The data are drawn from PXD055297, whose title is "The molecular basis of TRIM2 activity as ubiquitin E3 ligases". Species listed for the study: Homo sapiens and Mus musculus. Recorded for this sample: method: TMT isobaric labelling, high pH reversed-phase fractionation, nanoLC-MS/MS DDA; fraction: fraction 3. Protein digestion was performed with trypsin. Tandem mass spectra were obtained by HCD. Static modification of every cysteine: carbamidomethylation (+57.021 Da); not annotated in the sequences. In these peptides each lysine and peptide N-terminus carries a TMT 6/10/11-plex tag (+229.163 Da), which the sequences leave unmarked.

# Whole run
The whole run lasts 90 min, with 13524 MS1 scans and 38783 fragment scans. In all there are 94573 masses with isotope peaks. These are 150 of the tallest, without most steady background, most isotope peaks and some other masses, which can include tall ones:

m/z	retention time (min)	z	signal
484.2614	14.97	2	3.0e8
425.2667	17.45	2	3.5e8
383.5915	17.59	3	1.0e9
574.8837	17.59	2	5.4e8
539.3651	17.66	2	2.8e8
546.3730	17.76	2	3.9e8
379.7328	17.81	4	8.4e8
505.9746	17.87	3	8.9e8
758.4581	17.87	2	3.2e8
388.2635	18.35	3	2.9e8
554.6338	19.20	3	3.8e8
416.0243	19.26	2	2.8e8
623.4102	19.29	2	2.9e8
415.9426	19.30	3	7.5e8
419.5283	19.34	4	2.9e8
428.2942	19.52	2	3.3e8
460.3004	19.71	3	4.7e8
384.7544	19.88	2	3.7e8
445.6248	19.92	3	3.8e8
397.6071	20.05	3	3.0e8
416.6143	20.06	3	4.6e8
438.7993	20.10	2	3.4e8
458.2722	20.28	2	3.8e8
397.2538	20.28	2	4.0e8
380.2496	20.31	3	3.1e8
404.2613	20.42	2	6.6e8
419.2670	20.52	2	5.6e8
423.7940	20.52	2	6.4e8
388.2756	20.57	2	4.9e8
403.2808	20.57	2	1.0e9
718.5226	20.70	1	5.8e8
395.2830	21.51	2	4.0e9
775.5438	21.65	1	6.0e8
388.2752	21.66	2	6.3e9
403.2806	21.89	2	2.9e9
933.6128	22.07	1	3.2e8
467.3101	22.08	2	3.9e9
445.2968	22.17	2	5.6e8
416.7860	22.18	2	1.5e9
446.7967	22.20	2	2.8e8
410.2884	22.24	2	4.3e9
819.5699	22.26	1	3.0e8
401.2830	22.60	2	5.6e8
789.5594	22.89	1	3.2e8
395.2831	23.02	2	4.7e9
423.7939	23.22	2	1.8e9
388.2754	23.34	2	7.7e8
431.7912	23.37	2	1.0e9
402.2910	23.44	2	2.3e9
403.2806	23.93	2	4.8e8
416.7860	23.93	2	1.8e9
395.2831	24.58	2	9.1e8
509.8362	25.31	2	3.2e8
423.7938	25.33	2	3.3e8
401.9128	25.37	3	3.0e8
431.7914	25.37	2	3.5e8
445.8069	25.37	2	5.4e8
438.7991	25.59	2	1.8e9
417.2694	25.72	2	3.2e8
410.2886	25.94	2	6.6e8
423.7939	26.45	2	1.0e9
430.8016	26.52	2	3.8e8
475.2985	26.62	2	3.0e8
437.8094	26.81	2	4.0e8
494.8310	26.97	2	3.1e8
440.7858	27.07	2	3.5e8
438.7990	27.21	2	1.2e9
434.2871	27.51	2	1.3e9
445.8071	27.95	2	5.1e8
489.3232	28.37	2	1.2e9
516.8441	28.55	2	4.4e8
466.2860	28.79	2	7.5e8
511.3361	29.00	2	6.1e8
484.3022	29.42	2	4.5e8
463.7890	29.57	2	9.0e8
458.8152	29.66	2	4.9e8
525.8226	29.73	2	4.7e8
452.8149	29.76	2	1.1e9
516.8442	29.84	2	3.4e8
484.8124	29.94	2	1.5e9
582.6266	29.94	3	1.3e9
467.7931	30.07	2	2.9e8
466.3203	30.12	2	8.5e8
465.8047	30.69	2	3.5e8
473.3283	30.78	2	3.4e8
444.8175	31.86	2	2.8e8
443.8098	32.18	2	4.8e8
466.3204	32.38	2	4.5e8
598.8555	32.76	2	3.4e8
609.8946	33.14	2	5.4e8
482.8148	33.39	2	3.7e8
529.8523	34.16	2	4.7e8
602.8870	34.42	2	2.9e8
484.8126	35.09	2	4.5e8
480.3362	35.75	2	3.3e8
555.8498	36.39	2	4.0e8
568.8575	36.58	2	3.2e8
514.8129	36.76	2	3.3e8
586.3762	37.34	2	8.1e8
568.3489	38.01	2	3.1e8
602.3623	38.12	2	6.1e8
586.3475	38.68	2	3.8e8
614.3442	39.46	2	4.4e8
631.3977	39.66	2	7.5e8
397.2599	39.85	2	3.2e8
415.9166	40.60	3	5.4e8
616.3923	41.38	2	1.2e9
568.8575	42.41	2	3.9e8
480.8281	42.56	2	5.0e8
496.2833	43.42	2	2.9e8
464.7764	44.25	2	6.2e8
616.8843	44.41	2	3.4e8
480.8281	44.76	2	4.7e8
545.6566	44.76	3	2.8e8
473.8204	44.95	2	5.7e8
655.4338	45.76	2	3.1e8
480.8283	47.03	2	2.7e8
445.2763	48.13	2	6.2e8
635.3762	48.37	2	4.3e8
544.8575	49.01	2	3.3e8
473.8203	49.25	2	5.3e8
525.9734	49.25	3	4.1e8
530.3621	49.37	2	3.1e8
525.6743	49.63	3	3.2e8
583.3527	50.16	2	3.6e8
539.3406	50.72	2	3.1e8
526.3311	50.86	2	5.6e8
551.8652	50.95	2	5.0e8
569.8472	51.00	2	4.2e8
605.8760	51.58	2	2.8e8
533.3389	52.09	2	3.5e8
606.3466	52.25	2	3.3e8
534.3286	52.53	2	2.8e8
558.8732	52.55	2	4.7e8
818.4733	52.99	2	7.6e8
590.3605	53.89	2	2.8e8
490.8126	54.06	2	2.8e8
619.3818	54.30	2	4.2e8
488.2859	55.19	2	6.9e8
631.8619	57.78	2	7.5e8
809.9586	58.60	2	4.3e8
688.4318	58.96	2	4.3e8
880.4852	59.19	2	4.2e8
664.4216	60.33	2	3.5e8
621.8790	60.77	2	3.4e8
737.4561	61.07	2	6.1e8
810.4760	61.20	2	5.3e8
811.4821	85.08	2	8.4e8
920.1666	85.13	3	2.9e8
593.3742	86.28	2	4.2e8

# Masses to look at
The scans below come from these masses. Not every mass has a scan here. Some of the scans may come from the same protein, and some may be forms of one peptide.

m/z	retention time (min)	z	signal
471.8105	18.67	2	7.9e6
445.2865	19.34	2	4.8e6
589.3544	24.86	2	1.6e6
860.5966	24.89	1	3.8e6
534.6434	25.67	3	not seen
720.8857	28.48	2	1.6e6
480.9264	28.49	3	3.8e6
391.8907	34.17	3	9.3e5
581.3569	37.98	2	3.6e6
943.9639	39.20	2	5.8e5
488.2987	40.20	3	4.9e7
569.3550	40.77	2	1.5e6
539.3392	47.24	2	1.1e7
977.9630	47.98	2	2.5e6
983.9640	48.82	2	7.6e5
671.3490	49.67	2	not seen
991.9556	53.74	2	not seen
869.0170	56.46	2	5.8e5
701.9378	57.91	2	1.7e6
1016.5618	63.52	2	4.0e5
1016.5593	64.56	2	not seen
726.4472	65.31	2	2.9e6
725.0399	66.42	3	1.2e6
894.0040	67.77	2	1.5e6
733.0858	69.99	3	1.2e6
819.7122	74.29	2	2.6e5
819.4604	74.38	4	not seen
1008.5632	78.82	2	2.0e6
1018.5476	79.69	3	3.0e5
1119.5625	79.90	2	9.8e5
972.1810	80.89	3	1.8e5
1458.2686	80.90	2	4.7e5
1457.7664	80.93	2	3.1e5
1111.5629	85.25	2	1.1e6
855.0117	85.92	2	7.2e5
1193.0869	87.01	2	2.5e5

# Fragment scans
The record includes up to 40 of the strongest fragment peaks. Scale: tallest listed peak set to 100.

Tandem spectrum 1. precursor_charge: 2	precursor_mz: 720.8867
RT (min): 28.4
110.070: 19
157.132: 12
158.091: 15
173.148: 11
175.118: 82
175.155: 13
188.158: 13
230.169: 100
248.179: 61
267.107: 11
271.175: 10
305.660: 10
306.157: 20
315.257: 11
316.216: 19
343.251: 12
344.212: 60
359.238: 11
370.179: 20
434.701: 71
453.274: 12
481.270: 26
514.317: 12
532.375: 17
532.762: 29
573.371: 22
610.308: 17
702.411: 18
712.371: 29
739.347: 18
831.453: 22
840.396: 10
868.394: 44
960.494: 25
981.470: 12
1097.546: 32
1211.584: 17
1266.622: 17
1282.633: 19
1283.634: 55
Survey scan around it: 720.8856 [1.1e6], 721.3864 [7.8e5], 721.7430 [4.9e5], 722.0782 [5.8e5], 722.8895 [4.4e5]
Peptide call: NHEEEITALR, probability 0.99
Identified fragments: 110.070 -> imm. H, 158.091 -> y1-NH3, 175.118 -> y1, 230.169 -> tag ion, 267.107 -> int. HE, 271.175 -> y2-NH3, 316.216 -> a1, 344.212 -> b1, 359.238 -> y3, 434.701 -> b5 2+, 453.274 -> a2, 481.270 -> b2, 532.762 -> b7-H2O 2+, 573.371 -> y5, 610.308 -> b3, 702.411 -> y6, 712.371 -> parent-NH3 2+, 739.347 -> b4, 831.453 -> y7, 840.396 -> a5, 868.394 -> b5, 960.494 -> y8, 981.470 -> b6, 1097.546 -> y9

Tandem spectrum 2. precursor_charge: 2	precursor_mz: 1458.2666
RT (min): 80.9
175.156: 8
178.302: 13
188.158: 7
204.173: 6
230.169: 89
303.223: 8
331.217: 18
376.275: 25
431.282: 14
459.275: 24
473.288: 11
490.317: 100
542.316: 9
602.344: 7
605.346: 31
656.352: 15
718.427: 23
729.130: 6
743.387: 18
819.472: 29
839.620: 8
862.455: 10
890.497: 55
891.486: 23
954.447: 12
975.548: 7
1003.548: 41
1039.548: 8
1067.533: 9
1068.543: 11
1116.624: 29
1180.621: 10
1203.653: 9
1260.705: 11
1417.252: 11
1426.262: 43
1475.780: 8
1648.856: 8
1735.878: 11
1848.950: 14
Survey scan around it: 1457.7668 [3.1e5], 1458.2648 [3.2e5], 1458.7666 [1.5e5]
Peptide call: TQM[Oxidation]NSFLLSTASQQEIATLDNK via the M+1 peak, probability 0.85 / TQM[Oxidation]NSFLLSTASQ[Deamidated]QEIATLDNK, probability 0.10
Identified fragments (first sequence): 230.169 -> tag ion, 303.223 -> a1, 331.217 -> b1, 376.275 -> y1, 431.282 -> a2, 459.275 -> b2, 473.288 -> y2-NH3, 490.317 -> y2, 605.346 -> y3, 656.352 -> b4-CH4SO, 718.427 -> y4, 743.387 -> b5-CH4SO, 819.472 -> y5, 954.447 -> b6, 1067.533 -> b7, 1068.543 -> b7 isotope, 1116.624 -> b8-CH4SO, 1180.621 -> b8, 1203.653 -> b9-CH4SO, 1260.705 -> y9, 1475.780 -> y11

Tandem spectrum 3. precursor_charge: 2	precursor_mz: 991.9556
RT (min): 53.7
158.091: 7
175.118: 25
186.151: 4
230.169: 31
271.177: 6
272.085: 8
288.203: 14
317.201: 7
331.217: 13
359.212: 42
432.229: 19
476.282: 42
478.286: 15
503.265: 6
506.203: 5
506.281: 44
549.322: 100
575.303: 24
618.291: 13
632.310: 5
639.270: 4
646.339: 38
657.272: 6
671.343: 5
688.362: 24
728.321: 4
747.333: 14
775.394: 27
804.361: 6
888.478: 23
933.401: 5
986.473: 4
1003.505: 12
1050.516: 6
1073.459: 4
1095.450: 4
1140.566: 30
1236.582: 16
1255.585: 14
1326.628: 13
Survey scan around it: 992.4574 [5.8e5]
Peptide call: SDAEDGEGTVASW[Dioxidation]ELR, probability 0.85
Identified fragments: 158.091 -> y1-NH3, 175.118 -> y1, 230.169 -> tag ion, 271.177 -> y2-NH3, 288.203 -> y2, 317.201 -> b1, 432.229 -> b2, 503.265 -> b3, 618.291 -> y4-NH3, 632.310 -> b4, 747.333 -> b5, 804.361 -> b6, 933.401 -> b7, 1050.516 -> y9, 1073.459 -> b9-H2O, 1236.582 -> y11

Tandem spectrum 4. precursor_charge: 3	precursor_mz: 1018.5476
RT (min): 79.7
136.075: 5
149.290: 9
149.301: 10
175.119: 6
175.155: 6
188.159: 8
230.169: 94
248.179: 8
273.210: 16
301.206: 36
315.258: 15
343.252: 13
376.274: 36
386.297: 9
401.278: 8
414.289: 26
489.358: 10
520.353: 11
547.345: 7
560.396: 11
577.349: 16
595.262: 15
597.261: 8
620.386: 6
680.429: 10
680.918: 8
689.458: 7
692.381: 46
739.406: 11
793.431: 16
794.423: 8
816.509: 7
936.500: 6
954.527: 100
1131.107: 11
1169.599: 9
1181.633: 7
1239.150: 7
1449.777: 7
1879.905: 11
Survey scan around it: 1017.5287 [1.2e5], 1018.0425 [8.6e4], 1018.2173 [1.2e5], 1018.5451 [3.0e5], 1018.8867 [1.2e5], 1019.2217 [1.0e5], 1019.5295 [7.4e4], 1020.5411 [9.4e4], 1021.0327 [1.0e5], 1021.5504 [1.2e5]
Peptide call: AIYDTPCIQ[Deamidated]AESDKWQQALK, probability 0.80
Identified fragments: 136.075 -> imm. Y, 230.169 -> tag ion, 273.210 -> a1, 301.206 -> b1, 376.274 -> y1, 386.297 -> a2, 414.289 -> b2, 489.358 -> y2, 560.396 -> y3, 577.349 -> b3, 680.429 -> y7 2+, 692.381 -> b4, 793.431 -> b5, 816.509 -> y5, 1131.107 -> y15 2+, 1181.633 -> y16 2+, 1239.150 -> y17 2+

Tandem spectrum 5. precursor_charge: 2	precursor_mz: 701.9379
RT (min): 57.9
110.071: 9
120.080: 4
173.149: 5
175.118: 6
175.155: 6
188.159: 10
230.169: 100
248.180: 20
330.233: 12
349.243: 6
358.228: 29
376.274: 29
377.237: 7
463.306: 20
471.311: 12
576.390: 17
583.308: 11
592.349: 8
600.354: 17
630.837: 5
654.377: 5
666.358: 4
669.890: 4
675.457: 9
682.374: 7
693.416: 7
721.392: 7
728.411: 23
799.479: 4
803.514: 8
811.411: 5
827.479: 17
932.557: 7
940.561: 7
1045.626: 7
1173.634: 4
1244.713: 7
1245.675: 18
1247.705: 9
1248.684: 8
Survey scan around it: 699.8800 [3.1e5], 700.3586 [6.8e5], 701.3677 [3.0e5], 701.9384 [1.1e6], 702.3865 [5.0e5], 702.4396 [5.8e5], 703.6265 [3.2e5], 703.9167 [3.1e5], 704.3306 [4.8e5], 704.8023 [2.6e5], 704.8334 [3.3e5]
Peptide call: QLEQVLSK, probability 0.99
Identified fragments: 230.169 -> tag ion, 330.233 -> a1, 358.228 -> b1, 376.274 -> y1, 463.306 -> y2, 471.311 -> b2, 576.390 -> y3, 600.354 -> b3, 675.457 -> y4, 693.416 -> parent-NH3 2+, 728.411 -> b4, 799.479 -> a5, 803.514 -> y5, 827.479 -> b5, 932.557 -> y6, 940.561 -> b6

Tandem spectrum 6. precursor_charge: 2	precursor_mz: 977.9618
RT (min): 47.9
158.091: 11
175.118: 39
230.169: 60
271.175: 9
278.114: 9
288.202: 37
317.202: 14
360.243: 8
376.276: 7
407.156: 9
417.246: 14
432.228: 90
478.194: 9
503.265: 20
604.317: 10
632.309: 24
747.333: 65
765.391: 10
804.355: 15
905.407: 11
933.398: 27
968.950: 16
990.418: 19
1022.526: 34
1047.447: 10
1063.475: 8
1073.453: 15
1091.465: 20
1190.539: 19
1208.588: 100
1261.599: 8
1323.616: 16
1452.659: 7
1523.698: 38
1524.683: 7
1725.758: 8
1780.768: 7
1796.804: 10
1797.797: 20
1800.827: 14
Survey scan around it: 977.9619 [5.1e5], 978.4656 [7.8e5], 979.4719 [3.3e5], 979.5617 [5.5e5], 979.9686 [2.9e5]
Compared with scan 3, this peptide measures about 27.99 Da lighter. Shared peaks include that scan's b2, b3, b4, b5, b6, b7, y1 and y2. Moved by the same mass: that scan's y9 to 1022.526, y11 to 1208.588.
Peptide call: SDAEDGEGTVASW[Trp->Kynurenin]ELR, probability 0.85
Identified fragments: 158.091 -> y1-NH3, 175.118 -> y1, 230.169 -> tag ion, 271.175 -> y2-NH3, 278.114 -> int. SW[Trp->Kynurenin], 288.202 -> y2, 317.202 -> b1, 407.156 -> int. SW[Trp->Kynurenin]E, 417.246 -> y3, 432.228 -> b2, 478.194 -> int. ASW[Trp->Kynurenin]E, 503.265 -> b3, 604.317 -> a4, 632.309 -> b4, 747.333 -> b5, 765.391 -> y6, 804.355 -> b6, 905.407 -> a7, 933.398 -> b7, 968.950 -> parent-H2O 2+, 990.418 -> b8, 1022.526 -> y9, 1063.475 -> a9, 1073.453 -> b9-H2O, 1091.465 -> b9, 1190.539 -> b10, 1208.588 -> y11, 1323.616 -> y12, 1452.659 -> y13, 1523.698 -> y14

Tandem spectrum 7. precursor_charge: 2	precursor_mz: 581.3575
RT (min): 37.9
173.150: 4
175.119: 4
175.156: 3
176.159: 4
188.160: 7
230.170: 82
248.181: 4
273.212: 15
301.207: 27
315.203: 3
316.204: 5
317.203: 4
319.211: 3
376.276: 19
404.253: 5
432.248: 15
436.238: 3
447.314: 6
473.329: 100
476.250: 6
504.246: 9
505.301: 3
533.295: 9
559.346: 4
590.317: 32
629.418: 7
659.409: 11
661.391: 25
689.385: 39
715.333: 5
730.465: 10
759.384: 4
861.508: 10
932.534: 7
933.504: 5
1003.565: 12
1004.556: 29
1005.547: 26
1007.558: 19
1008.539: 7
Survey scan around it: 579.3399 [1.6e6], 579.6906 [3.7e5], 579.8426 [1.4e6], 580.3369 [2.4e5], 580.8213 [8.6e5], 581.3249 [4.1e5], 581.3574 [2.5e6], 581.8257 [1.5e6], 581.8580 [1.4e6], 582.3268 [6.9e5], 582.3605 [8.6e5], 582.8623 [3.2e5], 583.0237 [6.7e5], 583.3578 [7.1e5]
Peptide call: AMTGVPK, probability 0.99
Identified fragments: 230.170 -> tag ion, 273.212 -> a1, 301.207 -> b1, 376.276 -> y1, 404.253 -> a2, 432.248 -> b2, 473.329 -> y2, 505.301 -> a3, 533.295 -> b3, 590.317 -> b4, 629.418 -> y4, 661.391 -> a5, 689.385 -> b5, 730.465 -> y5, 861.508 -> y6

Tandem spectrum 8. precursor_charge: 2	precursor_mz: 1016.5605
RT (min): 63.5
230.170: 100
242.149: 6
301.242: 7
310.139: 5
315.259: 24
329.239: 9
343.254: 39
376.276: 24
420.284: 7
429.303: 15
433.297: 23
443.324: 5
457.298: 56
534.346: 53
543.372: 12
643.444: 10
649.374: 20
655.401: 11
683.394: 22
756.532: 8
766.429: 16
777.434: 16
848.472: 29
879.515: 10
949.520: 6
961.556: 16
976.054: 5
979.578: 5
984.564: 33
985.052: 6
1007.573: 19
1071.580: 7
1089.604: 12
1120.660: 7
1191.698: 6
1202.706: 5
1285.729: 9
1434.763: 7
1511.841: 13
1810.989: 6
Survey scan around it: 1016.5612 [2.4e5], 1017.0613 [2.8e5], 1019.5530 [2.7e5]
Peptide call: LNPEM[Oxidation]LQIAQDTGK, probability 0.99
Identified fragments: 230.170 -> tag ion, 242.149 -> int. LQ, 315.259 -> a1, 343.254 -> b1, 376.276 -> y1, 429.303 -> a2, 433.297 -> y2, 457.298 -> b2, 534.346 -> y3, 649.374 -> y4, 655.401 -> a4, 683.394 -> b4, 766.429 -> b5-CH4SO, 777.434 -> y5, 848.472 -> y6, 879.515 -> b6-CH4SO, 961.556 -> y7, 984.564 -> parent-CH4SO 2+, 1007.573 -> parent-H2O 2+, 1071.580 -> b7, 1089.604 -> y8, 1120.660 -> b8-CH4SO, 1191.698 -> b9-CH4SO, 1202.706 -> y9, 1285.729 -> y10-CH4SO

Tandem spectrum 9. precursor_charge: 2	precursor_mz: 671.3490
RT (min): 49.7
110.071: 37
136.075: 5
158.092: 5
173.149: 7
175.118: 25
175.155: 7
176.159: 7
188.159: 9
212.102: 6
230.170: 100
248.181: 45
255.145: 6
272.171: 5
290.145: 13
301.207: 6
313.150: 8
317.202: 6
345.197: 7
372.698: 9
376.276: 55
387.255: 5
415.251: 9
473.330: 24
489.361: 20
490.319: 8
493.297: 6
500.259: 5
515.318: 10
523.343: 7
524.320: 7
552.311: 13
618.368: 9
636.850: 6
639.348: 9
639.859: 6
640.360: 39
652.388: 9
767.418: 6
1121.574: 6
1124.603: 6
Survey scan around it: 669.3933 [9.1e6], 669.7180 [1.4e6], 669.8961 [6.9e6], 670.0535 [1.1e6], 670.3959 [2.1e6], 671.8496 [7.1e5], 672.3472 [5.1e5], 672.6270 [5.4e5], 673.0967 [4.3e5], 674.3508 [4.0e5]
Peptide call: unknown

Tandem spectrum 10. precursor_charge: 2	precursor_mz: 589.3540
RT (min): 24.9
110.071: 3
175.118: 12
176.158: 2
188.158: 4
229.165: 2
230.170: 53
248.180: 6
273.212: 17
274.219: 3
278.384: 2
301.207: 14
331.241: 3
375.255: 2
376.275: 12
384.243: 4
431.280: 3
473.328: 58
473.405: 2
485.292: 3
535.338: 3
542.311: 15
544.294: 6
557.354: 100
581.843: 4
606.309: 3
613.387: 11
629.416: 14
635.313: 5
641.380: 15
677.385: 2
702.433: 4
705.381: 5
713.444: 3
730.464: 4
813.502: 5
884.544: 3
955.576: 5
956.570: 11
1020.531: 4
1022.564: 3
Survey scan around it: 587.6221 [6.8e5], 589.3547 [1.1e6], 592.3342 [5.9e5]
Against scan 7, the neutral mass is about 15.99 Da heavier. Shared peaks include that scan's b1, y1, y2, y4 and y5. Shifted by that mass: that scan's b4 to 606.309, b5 to 705.381.
Peptide call: AM[Oxidation]TGVPK, probability 0.99
Identified fragments: 230.170 -> tag ion, 273.212 -> a1, 301.207 -> b1, 376.275 -> y1, 384.243 -> b2-CH4SO, 473.328 -> y2, 485.292 -> b3-CH4SO, 542.311 -> b4-CH4SO, 557.354 -> parent-CH4SO 2+, 606.309 -> b4, 629.416 -> y4, 641.380 -> b5-CH4SO, 677.385 -> a5, 705.381 -> b5, 713.444 -> y5-NH3, 730.464 -> y5, 813.502 -> y6-CH4SO

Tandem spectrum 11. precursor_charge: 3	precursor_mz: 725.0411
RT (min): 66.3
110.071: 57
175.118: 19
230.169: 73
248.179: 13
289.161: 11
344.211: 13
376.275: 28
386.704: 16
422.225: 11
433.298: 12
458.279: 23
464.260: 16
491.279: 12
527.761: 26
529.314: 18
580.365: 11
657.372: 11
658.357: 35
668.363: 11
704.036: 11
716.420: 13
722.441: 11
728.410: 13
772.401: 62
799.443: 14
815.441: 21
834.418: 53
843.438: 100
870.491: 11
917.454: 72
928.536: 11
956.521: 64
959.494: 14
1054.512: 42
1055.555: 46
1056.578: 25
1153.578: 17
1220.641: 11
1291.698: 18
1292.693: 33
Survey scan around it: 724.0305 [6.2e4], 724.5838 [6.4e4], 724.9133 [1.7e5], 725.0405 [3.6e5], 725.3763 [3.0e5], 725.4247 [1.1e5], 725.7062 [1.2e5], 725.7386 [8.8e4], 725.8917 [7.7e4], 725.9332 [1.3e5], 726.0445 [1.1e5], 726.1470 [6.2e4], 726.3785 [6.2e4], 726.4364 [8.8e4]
Peptide call: unassigned

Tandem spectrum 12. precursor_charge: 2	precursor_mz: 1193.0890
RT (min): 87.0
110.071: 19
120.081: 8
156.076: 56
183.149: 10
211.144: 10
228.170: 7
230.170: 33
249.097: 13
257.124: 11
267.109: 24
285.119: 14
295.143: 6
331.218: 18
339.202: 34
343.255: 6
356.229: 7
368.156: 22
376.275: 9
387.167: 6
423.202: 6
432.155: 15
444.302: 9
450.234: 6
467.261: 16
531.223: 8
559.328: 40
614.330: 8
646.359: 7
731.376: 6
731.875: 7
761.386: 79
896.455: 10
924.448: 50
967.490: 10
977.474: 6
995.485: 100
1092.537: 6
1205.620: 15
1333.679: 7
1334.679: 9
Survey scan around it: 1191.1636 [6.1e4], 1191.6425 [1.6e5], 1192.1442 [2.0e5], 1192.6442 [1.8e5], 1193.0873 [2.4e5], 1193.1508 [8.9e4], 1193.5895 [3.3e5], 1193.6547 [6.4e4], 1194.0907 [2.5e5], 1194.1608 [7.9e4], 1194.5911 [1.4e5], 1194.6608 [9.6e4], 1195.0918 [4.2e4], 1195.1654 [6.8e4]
Peptide call: TLDSDYAPLQQFFVVM[Oxidation]EH, probability 0.99
Identified fragments: 110.071 -> imm. H, 120.081 -> imm. F, 156.076 -> y1, 183.149 -> int. PL-CO, 211.144 -> int. PL, 230.170 -> tag ion, 257.124 -> int. QQ, 267.109 -> y2-H2O, 285.119 -> y2, 295.143 -> int. FF, 331.218 -> b1, 339.202 -> int. PLQ, 368.156 -> y3-CH4SO, 423.202 -> int. QFF, 432.155 -> y3, 444.302 -> b2, 467.261 -> int. PLQQ, 531.223 -> y4, 559.328 -> b3, 614.330 -> int. PLQQF, 646.359 -> b4, 761.386 -> b5, 896.455 -> a6, 924.448 -> b6, 967.490 -> a7, 977.474 -> b7-H2O, 995.485 -> b7, 1092.537 -> b8, 1205.620 -> b9, 1333.679 -> b10, 1334.679 -> b10 isotope

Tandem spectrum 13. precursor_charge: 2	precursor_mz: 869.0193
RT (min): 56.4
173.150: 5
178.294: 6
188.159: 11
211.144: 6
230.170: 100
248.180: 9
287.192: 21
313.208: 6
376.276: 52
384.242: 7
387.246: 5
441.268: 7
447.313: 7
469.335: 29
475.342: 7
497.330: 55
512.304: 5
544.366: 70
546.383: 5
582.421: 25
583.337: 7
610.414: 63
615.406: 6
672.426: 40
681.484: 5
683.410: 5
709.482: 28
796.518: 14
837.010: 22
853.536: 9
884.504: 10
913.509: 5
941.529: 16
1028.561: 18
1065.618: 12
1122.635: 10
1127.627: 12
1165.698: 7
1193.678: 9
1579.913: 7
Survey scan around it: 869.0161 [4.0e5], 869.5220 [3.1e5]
Peptide call: GPLIVSGPDGAPAK, probability 0.99
Identified fragments: 211.144 -> int. PL, 230.170 -> tag ion, 287.192 -> b1, 376.276 -> y1, 384.242 -> b2, 447.313 -> y2, 469.335 -> a3, 497.330 -> b3, 544.366 -> y3, 582.421 -> a4, 610.414 -> b4, 615.406 -> y4, 672.426 -> y5, 681.484 -> a5, 709.482 -> b5, 796.518 -> b6, 853.536 -> b7, 884.504 -> y7, 941.529 -> y8, 1028.561 -> y9, 1065.618 -> b9, 1122.635 -> b10, 1127.627 -> y10, 1193.678 -> b11

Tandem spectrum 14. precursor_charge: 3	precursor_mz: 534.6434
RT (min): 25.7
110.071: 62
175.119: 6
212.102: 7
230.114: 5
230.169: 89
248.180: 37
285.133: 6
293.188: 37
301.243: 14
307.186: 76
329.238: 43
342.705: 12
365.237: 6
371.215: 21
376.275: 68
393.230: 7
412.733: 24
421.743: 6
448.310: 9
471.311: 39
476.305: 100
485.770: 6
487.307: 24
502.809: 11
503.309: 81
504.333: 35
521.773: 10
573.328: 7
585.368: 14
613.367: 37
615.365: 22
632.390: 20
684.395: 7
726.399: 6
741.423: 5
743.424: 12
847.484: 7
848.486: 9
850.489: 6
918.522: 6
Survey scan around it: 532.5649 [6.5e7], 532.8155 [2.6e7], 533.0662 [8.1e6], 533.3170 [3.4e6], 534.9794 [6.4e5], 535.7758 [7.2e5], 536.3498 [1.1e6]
Peptide call: VFHAGTQQQK, probability 0.99
Identified fragments: 110.071 -> imm. H, 212.102 -> int. TQ-H2O, 230.114 -> int. TQ, 230.169 -> tag ion, 285.133 -> int. FH, 301.243 -> a1, 307.186 -> b3 2+, 329.238 -> b1, 342.705 -> b4 2+, 371.215 -> b5 2+, 376.275 -> y1, 412.733 -> b6-H2O 2+, 421.743 -> b6 2+, 448.310 -> a2, 476.305 -> b2, 485.770 -> b7 2+, 487.307 -> y2-NH3, 504.333 -> y2, 585.368 -> a3, 613.367 -> b3, 615.365 -> y3-NH3, 632.390 -> y3, 684.395 -> b4, 741.423 -> b5, 743.424 -> y4-NH3, 918.522 -> y6

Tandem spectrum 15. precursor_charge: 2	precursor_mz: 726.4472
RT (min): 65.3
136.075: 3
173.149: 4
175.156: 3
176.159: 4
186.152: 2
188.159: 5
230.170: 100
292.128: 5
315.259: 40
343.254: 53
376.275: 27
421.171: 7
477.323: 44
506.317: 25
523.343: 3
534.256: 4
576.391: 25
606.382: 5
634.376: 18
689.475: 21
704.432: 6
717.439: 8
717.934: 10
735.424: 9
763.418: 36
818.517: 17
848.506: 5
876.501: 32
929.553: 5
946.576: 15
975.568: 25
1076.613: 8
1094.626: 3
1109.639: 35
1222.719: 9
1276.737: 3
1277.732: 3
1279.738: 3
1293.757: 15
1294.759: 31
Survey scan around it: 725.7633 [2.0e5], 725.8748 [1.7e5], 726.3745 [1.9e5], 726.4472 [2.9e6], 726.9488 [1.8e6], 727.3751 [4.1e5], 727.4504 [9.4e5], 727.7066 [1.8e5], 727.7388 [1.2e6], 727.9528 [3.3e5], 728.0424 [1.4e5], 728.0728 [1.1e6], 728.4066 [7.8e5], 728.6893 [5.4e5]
Peptide call: IYQELVTK, probability 0.99
Identified fragments: 136.075 -> imm. Y, 230.170 -> tag ion, 292.128 -> int. YQ, 315.259 -> a1, 343.254 -> b1, 376.275 -> y1, 421.171 -> int. YQE, 477.323 -> y2, 506.317 -> b2, 534.256 -> int. YQEL, 576.391 -> y3, 606.382 -> a3, 634.376 -> b3, 689.475 -> y4, 717.439 -> parent-H2O 2+, 717.934 -> parent-NH3 2+, 735.424 -> a4, 763.418 -> b4, 818.517 -> y5, 848.506 -> a5, 876.501 -> b5, 929.553 -> y6-NH3, 946.576 -> y6, 975.568 -> b6, 1076.613 -> b7, 1109.639 -> y7

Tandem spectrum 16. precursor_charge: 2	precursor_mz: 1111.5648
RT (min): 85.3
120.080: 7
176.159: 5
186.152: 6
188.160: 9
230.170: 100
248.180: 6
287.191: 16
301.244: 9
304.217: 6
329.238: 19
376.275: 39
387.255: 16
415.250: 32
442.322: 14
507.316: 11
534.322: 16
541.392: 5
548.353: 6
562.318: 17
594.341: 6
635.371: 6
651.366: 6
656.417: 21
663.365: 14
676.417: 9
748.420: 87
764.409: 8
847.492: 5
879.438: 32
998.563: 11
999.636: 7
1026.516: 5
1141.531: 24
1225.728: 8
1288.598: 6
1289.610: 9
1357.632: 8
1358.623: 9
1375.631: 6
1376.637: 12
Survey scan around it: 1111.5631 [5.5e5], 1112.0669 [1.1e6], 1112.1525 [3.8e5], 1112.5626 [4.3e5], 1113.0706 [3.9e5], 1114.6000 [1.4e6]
Peptide call: GQFTTDFDFSVPGSMK, probability 0.99
Identified fragments: 120.080 -> imm. F, 230.170 -> tag ion, 287.191 -> b1, 376.275 -> y1, 387.255 -> a2, 415.250 -> b2, 507.316 -> y2, 534.322 -> a3, 562.318 -> b3, 594.341 -> y3, 635.371 -> a4, 651.366 -> y4, 663.365 -> b4, 748.420 -> y5, 764.409 -> b5, 847.492 -> y6, 879.438 -> b6, 1026.516 -> b7, 1141.531 -> b8, 1288.598 -> b9, 1289.610 -> b9 isotope, 1357.632 -> b10-H2O, 1358.623 -> b10-NH3, 1375.631 -> b10

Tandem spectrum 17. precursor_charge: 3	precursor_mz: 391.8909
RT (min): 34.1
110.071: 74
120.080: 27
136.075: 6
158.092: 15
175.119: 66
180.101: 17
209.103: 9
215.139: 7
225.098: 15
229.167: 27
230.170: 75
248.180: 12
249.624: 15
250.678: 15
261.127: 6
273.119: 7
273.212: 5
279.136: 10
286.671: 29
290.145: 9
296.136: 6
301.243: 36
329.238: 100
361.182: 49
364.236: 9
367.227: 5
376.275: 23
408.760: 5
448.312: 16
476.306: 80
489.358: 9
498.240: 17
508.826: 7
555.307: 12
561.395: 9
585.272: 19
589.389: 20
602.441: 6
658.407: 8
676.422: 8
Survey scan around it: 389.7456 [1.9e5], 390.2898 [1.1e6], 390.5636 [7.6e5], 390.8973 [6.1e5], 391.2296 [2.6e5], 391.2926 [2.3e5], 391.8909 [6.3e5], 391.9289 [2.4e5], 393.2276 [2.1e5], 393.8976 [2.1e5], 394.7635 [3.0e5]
Peptide call: VFLSHADR, probability 0.99
Identified fragments: 110.071 -> imm. H, 120.080 -> imm. F, 158.092 -> y1-NH3, 175.119 -> y1, 209.103 -> int. HA, 225.098 -> int. SH, 230.170 -> tag ion, 249.624 -> y4 2+, 273.119 -> y2-NH3, 290.145 -> y2, 296.136 -> int. SHA, 301.243 -> a1, 329.238 -> b1, 361.182 -> y3, 448.312 -> a2, 476.306 -> b2, 498.240 -> y4, 561.395 -> a3, 585.272 -> y5, 589.389 -> b3, 658.407 -> b4-H2O, 676.422 -> b4

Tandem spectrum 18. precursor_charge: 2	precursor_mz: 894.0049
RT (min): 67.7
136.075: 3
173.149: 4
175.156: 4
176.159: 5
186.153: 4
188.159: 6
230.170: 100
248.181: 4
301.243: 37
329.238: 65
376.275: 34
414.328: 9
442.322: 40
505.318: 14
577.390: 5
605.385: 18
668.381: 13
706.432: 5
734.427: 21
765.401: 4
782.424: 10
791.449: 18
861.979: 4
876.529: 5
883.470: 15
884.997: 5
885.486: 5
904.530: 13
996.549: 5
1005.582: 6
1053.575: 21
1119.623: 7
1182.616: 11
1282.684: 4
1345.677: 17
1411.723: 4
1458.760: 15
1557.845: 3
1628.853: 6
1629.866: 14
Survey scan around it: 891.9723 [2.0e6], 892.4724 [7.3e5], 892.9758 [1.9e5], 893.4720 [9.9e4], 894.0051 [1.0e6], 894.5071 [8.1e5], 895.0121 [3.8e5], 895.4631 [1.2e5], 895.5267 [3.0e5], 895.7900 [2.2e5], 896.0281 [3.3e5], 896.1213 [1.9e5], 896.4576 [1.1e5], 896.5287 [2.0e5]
Peptide call: VIYEGLTNYEK, probability 0.99
Identified fragments: 136.075 -> imm. Y, 230.170 -> tag ion, 301.243 -> a1, 329.238 -> b1, 376.275 -> y1, 414.328 -> a2, 442.322 -> b2, 505.318 -> y2, 577.390 -> a3, 605.385 -> b3, 668.381 -> y3, 706.432 -> a4, 734.427 -> b4, 765.401 -> y4-NH3, 782.424 -> y4, 791.449 -> b5, 883.470 -> y5, 884.997 -> parent-H2O 2+, 885.486 -> parent-NH3 2+, 904.530 -> b6, 996.549 -> y6, 1005.582 -> b7, 1053.575 -> y7, 1119.623 -> b8, 1182.616 -> y8, 1282.684 -> b9, 1345.677 -> y9, 1411.723 -> b10, 1458.760 -> y10

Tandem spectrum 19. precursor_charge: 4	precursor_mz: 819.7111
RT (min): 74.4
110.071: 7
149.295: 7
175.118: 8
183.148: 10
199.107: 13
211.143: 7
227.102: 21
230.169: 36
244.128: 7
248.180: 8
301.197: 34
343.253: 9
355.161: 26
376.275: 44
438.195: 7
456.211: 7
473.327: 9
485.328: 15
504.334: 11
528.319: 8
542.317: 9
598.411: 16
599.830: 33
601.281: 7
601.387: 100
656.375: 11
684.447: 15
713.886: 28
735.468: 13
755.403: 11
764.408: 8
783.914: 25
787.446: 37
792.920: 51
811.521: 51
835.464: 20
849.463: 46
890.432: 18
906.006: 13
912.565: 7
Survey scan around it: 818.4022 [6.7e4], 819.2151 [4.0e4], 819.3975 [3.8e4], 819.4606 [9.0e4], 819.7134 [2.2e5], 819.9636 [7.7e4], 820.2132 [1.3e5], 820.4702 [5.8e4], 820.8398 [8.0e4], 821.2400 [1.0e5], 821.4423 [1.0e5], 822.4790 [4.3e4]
Peptide call: AALLHGGPHDLDTGLLPTPEQTPLPQK via the M+1 peak, probability 0.99
Identified fragments: 110.071 -> imm. H, 183.148 -> int. LP-CO, 199.107 -> int. PT, 211.143 -> int. LP, 227.102 -> int. PE, 230.169 -> tag ion, 301.197 -> y3 2+, 355.161 -> int. PEQ, 376.275 -> y1, 456.211 -> int. TPEQ, 485.328 -> b3, 504.334 -> y2, 542.317 -> b9 2+, 598.411 -> b4, 599.830 -> b10 2+, 601.387 -> y3, 656.375 -> b11 2+, 713.886 -> b12 2+, 735.468 -> b5, 755.403 -> b13-H2O 2+, 764.408 -> b13 2+, 783.914 -> b14-H2O 2+, 792.920 -> b14 2+, 811.521 -> y5, 849.463 -> b15 2+, 906.006 -> b16 2+, 912.565 -> y6

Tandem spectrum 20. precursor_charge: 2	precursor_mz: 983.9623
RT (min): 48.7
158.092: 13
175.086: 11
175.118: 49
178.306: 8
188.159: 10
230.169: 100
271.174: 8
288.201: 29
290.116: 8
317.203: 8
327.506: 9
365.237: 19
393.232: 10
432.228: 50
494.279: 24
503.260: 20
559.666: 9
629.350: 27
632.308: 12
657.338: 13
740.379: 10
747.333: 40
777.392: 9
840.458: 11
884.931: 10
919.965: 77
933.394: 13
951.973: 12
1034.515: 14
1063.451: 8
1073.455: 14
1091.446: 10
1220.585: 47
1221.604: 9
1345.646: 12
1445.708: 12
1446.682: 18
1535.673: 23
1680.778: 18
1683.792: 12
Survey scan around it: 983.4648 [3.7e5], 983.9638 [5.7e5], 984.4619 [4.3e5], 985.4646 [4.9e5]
Relative to scan 6, this peptide measures about 12.00 Da heavier. The peaks in common include that scan's b2, b3, b4, b5, b7, b9, y1 and y2. Shifted by that mass: that scan's y6 to 777.392, y9 to 1034.515, y11 to 1220.585, y14 to 1535.673.
Peptide call: SDAEDGEGTVASW[Oxidation]ELR, probability 0.70
Identified fragments: 158.092 -> y1-NH3, 175.118 -> y1, 230.169 -> tag ion, 271.174 -> y2-NH3, 288.201 -> y2, 317.203 -> b1, 432.228 -> b2, 503.260 -> b3, 632.308 -> b4, 747.333 -> b5, 777.392 -> y6, 933.394 -> b7, 1034.515 -> y9, 1073.455 -> b9-H2O, 1091.446 -> b9, 1220.585 -> y11, 1535.673 -> y14

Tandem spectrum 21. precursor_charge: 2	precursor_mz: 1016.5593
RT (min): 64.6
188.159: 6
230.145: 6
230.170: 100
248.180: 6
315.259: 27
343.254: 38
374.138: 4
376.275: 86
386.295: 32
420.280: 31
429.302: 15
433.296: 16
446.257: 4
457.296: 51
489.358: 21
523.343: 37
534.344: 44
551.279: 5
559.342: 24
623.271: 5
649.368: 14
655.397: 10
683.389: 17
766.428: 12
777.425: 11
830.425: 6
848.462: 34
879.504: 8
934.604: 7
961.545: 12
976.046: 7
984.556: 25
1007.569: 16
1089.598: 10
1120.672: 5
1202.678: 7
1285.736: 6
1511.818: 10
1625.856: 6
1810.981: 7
The same precursor as scan 8. Recurring here: that scan's y1, y2, y3, y4, y5, y6, y7 and y8.
Peptide call: LNPEM[Oxidation]LQIAQDTGK, probability 0.99
Identified fragments: 230.170 -> tag ion, 315.259 -> a1, 343.254 -> b1, 374.138 -> int. PEM[Oxidation], 376.275 -> y1, 429.302 -> a2, 433.296 -> y2, 457.296 -> b2, 534.344 -> y3, 649.368 -> y4, 655.397 -> a4, 683.389 -> b4, 766.428 -> b5-CH4SO, 777.425 -> y5, 830.425 -> b5, 848.462 -> y6, 879.504 -> b6-CH4SO, 961.545 -> y7, 984.556 -> parent-CH4SO 2+, 1007.569 -> parent-H2O 2+, 1089.598 -> y8, 1202.678 -> y9, 1511.818 -> y12-CH4SO, 1625.856 -> y13-CH4SO

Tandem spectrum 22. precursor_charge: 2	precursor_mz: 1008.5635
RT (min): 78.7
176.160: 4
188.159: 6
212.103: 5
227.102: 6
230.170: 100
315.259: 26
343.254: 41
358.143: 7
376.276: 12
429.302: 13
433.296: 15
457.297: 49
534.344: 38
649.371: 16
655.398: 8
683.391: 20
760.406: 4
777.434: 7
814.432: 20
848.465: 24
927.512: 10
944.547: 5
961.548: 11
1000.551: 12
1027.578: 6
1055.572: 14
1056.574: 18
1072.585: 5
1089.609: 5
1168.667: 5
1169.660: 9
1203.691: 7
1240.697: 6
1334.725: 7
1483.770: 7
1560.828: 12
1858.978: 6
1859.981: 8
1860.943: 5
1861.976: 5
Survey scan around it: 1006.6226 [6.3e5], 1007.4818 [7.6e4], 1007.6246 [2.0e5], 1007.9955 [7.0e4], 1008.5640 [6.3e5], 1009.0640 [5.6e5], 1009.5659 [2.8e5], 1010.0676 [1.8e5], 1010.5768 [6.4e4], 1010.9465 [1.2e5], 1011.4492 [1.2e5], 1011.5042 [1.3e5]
Relative to scan 21, this peptide measures about 15.99 Da lighter. Shared peaks include scan 21's y1, y2, y3, y4, y5, y6, y7 and y8. Shifted by that mass: that scan's b5 to 814.432.
Peptide call: LNPEMLQIAQDTGK, probability 0.99
Identified fragments: 212.103 -> int. NP, 227.102 -> int. PE, 230.170 -> tag ion, 315.259 -> a1, 343.254 -> b1, 358.143 -> int. PEM, 376.276 -> y1, 429.302 -> a2, 433.296 -> y2, 457.297 -> b2, 534.344 -> y3, 649.371 -> y4, 655.398 -> a4, 683.391 -> b4, 760.406 -> y5-NH3, 777.434 -> y5, 814.432 -> b5, 848.465 -> y6, 927.512 -> b6, 961.548 -> y7, 1027.578 -> a7, 1055.572 -> b7, 1056.574 -> b7 isotope, 1072.585 -> y8-NH3, 1089.609 -> y8, 1168.667 -> b8

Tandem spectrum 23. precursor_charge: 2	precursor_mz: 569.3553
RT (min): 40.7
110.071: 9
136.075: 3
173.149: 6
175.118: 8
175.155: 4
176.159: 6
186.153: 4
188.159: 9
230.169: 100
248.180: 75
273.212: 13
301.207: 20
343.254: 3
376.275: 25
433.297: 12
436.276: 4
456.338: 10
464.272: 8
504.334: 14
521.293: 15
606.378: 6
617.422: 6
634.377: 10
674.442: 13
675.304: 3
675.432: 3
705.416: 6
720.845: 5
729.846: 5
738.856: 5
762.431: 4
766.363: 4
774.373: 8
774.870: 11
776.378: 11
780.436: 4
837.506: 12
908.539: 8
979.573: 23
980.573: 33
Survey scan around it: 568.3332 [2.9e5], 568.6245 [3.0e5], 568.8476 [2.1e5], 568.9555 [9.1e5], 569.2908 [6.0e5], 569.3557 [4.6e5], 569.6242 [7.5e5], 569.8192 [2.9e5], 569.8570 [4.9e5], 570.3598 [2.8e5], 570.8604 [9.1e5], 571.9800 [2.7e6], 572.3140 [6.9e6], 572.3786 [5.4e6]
Peptide call: AYGLAGK, probability 0.99
Identified fragments: 136.075 -> imm. Y, 230.169 -> tag ion, 273.212 -> a1, 301.207 -> b1, 376.275 -> y1, 433.297 -> y2, 436.276 -> a2, 464.272 -> b2, 504.334 -> y3, 521.293 -> b3, 606.378 -> a4, 617.422 -> y4, 634.377 -> b4, 674.442 -> y5, 705.416 -> b5, 762.431 -> b6, 837.506 -> y6

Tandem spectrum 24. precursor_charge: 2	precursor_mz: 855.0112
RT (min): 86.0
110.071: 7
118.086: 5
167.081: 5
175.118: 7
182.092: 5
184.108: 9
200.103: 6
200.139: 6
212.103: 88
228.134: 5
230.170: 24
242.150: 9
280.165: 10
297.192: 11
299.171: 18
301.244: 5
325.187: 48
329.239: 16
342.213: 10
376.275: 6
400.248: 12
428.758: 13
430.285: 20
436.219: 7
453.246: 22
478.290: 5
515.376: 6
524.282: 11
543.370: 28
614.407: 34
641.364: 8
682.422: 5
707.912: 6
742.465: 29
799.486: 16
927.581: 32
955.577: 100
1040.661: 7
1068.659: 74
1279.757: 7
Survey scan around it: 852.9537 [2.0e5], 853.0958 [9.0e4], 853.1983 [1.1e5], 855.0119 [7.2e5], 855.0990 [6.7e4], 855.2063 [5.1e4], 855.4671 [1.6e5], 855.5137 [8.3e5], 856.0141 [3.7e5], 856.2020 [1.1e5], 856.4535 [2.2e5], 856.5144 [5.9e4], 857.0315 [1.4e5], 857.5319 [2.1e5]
Peptide call: VTIAQGGVLPNIQAV, probability 0.99
Identified fragments: 118.086 -> y1, 184.108 -> int. PN-CO, 200.103 -> int. AQ, 200.139 -> int. NI-CO, 212.103 -> int. PN, 228.134 -> int. NI, 230.170 -> tag ion, 242.150 -> int. IQ, 299.171 -> y3-H2O, 301.244 -> a1, 325.187 -> int. LPN, 329.239 -> b1, 430.285 -> b2, 453.246 -> int. PNIQ, 515.376 -> a3, 524.282 -> int. PNIQA, 543.370 -> b3, 614.407 -> b4, 641.364 -> y6, 742.465 -> b5, 799.486 -> b6, 927.581 -> a8, 955.577 -> b8, 1040.661 -> a9, 1068.659 -> b9, 1279.757 -> b11

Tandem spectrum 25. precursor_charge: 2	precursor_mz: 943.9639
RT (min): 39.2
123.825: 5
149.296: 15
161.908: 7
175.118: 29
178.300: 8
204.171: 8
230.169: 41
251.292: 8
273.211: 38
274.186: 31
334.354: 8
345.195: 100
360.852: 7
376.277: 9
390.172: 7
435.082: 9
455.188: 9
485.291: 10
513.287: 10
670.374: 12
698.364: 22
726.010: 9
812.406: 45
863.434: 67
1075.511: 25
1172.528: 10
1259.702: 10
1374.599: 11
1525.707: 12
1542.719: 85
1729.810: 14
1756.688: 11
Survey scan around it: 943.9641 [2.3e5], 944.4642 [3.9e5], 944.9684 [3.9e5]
Peptide call: DPAGQNPDNQFAEVR, probability 0.99
Identified fragments: 175.118 -> y1, 230.169 -> tag ion, 274.186 -> y2, 345.195 -> b1, 390.172 -> int. NQF, 455.188 -> int. QNPD, 485.291 -> a3, 513.287 -> b3, 698.364 -> b5, 812.406 -> b6, 863.434 -> y7, 1075.511 -> y9, 1172.528 -> y10-NH3, 1525.707 -> y14-NH3, 1542.719 -> y14

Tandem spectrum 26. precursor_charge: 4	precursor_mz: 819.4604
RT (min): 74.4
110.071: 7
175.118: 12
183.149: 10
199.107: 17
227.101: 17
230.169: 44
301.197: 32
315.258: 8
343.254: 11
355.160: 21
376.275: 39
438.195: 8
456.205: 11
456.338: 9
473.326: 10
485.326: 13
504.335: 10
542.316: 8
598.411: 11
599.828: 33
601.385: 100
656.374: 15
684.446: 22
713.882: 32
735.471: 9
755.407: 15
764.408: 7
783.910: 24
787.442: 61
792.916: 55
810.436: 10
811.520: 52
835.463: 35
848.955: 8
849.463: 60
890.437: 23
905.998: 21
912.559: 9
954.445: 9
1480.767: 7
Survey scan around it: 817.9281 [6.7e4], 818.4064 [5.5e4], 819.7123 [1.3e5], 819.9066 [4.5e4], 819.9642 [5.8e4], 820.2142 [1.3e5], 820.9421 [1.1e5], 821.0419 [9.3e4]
Peptide call: AALLHGGPHDLDTGLLPTPEQTPLPQK, probability 0.99
Identified fragments: 110.071 -> imm. H, 199.107 -> int. PT, 227.101 -> int. PE, 230.169 -> tag ion, 301.197 -> y3 2+, 355.160 -> int. PEQ, 376.275 -> y1, 456.205 -> int. TPEQ, 485.326 -> b3, 504.335 -> y2, 542.316 -> b9 2+, 598.411 -> b4, 599.828 -> b10 2+, 601.385 -> y3, 656.374 -> b11 2+, 713.882 -> b12 2+, 735.471 -> b5, 755.407 -> b13-H2O 2+, 764.408 -> b13 2+, 783.910 -> b14-H2O 2+, 792.916 -> b14 2+, 811.520 -> y5, 849.463 -> b15 2+, 905.998 -> b16 2+, 912.559 -> y6

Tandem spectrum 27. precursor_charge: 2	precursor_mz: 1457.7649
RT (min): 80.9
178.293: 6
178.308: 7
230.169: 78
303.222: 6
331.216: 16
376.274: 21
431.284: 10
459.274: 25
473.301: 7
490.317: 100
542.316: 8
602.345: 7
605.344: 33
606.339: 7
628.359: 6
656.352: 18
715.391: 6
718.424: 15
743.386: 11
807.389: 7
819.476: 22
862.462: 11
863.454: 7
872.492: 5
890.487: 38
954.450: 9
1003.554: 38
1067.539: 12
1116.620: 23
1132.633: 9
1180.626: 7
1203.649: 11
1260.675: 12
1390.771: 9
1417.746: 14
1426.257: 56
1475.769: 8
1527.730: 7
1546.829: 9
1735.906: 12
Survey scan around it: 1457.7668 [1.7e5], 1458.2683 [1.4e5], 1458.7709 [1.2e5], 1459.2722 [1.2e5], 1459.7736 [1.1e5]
Peptide call: TQM[Oxidation]NSFLLSTASQQEIATLDNK, probability 0.99
Identified fragments: 230.169 -> tag ion, 303.222 -> a1, 331.216 -> b1, 376.274 -> y1, 431.284 -> a2, 459.274 -> b2, 490.317 -> y2, 605.344 -> y3, 656.352 -> b4-CH4SO, 718.424 -> y4, 743.386 -> b5-CH4SO, 807.389 -> b5, 819.476 -> y5, 872.492 -> y6-H2O, 954.450 -> b6, 1067.539 -> b7, 1116.620 -> b8-CH4SO, 1132.633 -> y8, 1180.626 -> b8, 1203.649 -> b9-CH4SO, 1260.675 -> y9, 1475.769 -> y11, 1546.829 -> y12

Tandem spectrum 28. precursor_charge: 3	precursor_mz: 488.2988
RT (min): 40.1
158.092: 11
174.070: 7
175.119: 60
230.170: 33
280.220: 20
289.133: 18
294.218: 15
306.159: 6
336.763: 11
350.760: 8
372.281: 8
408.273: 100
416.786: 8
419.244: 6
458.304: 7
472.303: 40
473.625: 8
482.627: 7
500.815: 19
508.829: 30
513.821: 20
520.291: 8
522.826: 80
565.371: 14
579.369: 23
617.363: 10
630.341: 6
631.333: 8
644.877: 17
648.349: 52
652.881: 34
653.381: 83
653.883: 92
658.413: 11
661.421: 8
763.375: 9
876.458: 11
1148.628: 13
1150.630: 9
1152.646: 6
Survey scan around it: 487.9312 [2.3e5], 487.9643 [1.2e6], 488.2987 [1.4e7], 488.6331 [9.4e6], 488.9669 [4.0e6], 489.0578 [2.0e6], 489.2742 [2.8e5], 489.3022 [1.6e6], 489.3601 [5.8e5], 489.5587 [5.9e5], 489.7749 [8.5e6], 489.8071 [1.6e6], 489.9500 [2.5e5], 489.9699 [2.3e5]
Peptide call: KLDQTIMR, probability 0.99
Identified fragments: 158.092 -> y1-NH3, 175.119 -> y1, 230.170 -> tag ion, 289.133 -> y2-NH3, 294.218 -> b1 2+, 306.159 -> y2, 350.760 -> b2 2+, 408.273 -> b3 2+, 419.244 -> y3, 472.303 -> b4 2+, 482.627 -> parent-NH3 3+, 513.821 -> b5-H2O 2+, 520.291 -> y4, 522.826 -> b5 2+, 579.369 -> b6 2+, 630.341 -> y5-H2O, 648.349 -> y5, 763.375 -> y6, 876.458 -> y7

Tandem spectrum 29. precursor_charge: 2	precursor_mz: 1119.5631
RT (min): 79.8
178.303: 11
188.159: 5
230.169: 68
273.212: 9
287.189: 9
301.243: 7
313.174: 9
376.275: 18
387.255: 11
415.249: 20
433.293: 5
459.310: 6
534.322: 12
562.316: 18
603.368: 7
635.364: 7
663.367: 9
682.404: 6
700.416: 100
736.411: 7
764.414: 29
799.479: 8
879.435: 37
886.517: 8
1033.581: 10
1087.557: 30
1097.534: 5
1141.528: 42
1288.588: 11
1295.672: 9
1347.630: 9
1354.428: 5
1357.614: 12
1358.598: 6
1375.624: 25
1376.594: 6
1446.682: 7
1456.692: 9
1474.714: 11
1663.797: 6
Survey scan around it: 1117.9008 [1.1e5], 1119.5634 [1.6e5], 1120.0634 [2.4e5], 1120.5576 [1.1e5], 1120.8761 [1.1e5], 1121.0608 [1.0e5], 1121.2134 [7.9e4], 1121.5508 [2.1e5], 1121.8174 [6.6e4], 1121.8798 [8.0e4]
Relative to scan 16, the neutral mass is about 16.00 Da heavier. Shared peaks include that scan's b3, b4, b5, b6, b8, b9, b10 and y1.
Peptide call: GQFTTDFDFSVPGSM[Oxidation]K, probability 0.99
Identified fragments: 230.169 -> tag ion, 287.189 -> b1, 376.275 -> y1, 387.255 -> a2, 415.249 -> b2, 459.310 -> y2-CH4SO, 534.322 -> a3, 562.316 -> b3, 635.364 -> a4, 663.367 -> b4, 700.416 -> y5-CH4SO, 736.411 -> a5, 764.414 -> b5, 799.479 -> y6-CH4SO, 879.435 -> b6, 886.517 -> y7-CH4SO, 1033.581 -> y8-CH4SO, 1087.557 -> parent-CH4SO 2+, 1141.528 -> b8, 1288.588 -> b9, 1295.672 -> y10-CH4SO, 1347.630 -> a10, 1357.614 -> b10-H2O, 1358.598 -> b10-NH3, 1375.624 -> b10, 1456.692 -> b11-H2O, 1474.714 -> b11

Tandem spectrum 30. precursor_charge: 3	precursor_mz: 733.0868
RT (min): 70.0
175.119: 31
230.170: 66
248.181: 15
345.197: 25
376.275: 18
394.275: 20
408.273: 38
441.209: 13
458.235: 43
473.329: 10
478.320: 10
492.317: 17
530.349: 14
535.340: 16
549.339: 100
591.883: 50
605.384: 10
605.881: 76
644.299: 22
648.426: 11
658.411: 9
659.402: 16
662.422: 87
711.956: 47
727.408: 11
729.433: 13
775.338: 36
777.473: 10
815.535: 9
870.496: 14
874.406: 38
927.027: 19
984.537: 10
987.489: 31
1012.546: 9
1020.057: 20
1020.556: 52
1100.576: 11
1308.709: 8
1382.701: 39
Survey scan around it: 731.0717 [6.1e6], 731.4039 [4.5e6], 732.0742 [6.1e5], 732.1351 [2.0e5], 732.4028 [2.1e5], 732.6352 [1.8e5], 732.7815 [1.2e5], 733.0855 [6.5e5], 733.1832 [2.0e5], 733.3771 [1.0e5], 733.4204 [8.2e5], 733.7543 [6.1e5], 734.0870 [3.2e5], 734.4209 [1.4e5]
Peptide call: DLKPANILVMGEGPER, probability 0.99
Identified fragments: 175.119 -> y1, 230.170 -> tag ion, 345.197 -> b1, 408.273 -> b3 2+, 441.209 -> y4-NH3, 458.235 -> y4, 492.317 -> b5 2+, 549.339 -> b6 2+, 605.881 -> b7 2+, 644.299 -> y6, 662.422 -> b8 2+, 711.956 -> b9 2+, 727.408 -> parent-NH3 3+, 775.338 -> y7, 777.473 -> b10 2+, 815.535 -> b3, 874.406 -> y8, 927.027 -> y15 2+, 987.489 -> y9, 1100.576 -> y10, 1382.701 -> y13

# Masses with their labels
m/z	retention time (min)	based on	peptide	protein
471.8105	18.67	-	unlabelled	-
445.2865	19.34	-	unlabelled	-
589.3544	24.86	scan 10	AM[Oxidation]TGVPK	Ccdc22
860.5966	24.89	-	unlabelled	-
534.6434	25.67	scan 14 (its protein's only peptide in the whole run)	VFHAGTQQQK	Ubn1 (rests on one peptide)
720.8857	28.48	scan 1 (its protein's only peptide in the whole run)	NHEEEITALR	Krt19 (or a close relative) (rests on one peptide)
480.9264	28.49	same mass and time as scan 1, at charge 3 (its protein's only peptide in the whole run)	NHEEEITALR	Krt19 (or a close relative) (rests on one peptide)
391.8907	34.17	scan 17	VFLSHADR	Cdk8
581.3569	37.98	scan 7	AMTGVPK	Ccdc22
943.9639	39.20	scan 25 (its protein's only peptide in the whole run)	DPAGQNPDNQFAEVR	Gpr50 (rests on one peptide)
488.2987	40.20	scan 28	KLDQTIMR	Smarcd1 (or a close relative)
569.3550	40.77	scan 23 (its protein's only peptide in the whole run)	AYGLAGK	Slc38a2 (rests on one peptide)
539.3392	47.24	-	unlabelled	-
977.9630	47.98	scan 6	SDAEDGEGTVASW[Trp->Kynurenin]ELR	Smarcd1
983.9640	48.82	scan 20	SDAEDGEGTVASW[Oxidation]ELR (uncertain)	Smarcd1, if the peptide is right
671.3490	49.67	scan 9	unlabelled	-
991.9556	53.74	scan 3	SDAEDGEGTVASW[Dioxidation]ELR	Smarcd1
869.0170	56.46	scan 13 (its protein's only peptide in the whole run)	GPLIVSGPDGAPAK	Slc6a8 (rests on one peptide)
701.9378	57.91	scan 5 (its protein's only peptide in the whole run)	QLEQVLSK	Brf1 (rests on one peptide)
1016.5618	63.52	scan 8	LNPEM[Oxidation]LQIAQDTGK	TRRAP
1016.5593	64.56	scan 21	LNPEM[Oxidation]LQIAQDTGK	TRRAP
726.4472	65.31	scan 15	IYQELVTK	TRRAP
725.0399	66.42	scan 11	unlabelled	-
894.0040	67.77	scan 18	VIYEGLTNYEK	TRRAP
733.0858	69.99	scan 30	DLKPANILVMGEGPER	Cdk8 (or a close relative)
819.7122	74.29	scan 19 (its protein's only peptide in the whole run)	AALLHGGPHDLDTGLLPTPEQTPLPQK via the M+1 peak	Sema6b (rests on one peptide)
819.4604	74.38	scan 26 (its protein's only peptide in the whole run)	AALLHGGPHDLDTGLLPTPEQTPLPQK	Sema6b (rests on one peptide)
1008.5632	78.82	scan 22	LNPEMLQIAQDTGK	TRRAP
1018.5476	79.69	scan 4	AIYDTPCIQ[Deamidated]AESDKWQQALK (uncertain)	Psmd12, if the peptide is right
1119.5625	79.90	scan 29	GQFTTDFDFSVPGSM[Oxidation]K	TRRAP
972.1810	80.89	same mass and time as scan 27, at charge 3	TQM[Oxidation]NSFLLSTASQQEIATLDNK	Smarcd1
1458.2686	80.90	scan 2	TQM[Oxidation]NSFLLSTASQQEIATLDNK via the M+1 peak	Smarcd1
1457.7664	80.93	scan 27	TQM[Oxidation]NSFLLSTASQQEIATLDNK	Smarcd1
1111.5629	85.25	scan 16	GQFTTDFDFSVPGSMK	TRRAP
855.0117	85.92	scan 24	VTIAQGGVLPNIQAV	Hist1h2af (or a close relative)
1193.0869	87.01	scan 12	TLDSDYAPLQQFFVVM[Oxidation]EH	Rufy3

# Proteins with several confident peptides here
- Scans 2, 3, 6, 27 and 28: 3 peptides of SWI/SNF-related matrix-associated actin-dependent regulator of chromatin subfamily D member 1 (Smarcd1, Q61466). These scans cover residues 156-163, 195-210 and 402-423 of its 515 residues. 1 of the peptides could also come from a close relative. Scan 20 may belong here too.
- Scans 8, 15, 16, 18, 21, 22 and 29: 4 peptides of Transformation/transcription domain-associated protein (TRRAP, Q9Y4A5, Homo sapiens). These scans cover residues 297-304, 2249-2259, 3418-3433 and 3691-3704 of its 3859 residues.
- Scans 17 and 30: 2 peptides of Cyclin-dependent kinase 8 (Cdk8, Q8R3L8). These scans cover residues 84-91 and 151-166 of its 464 residues. 1 of the peptides could also come from a close relative.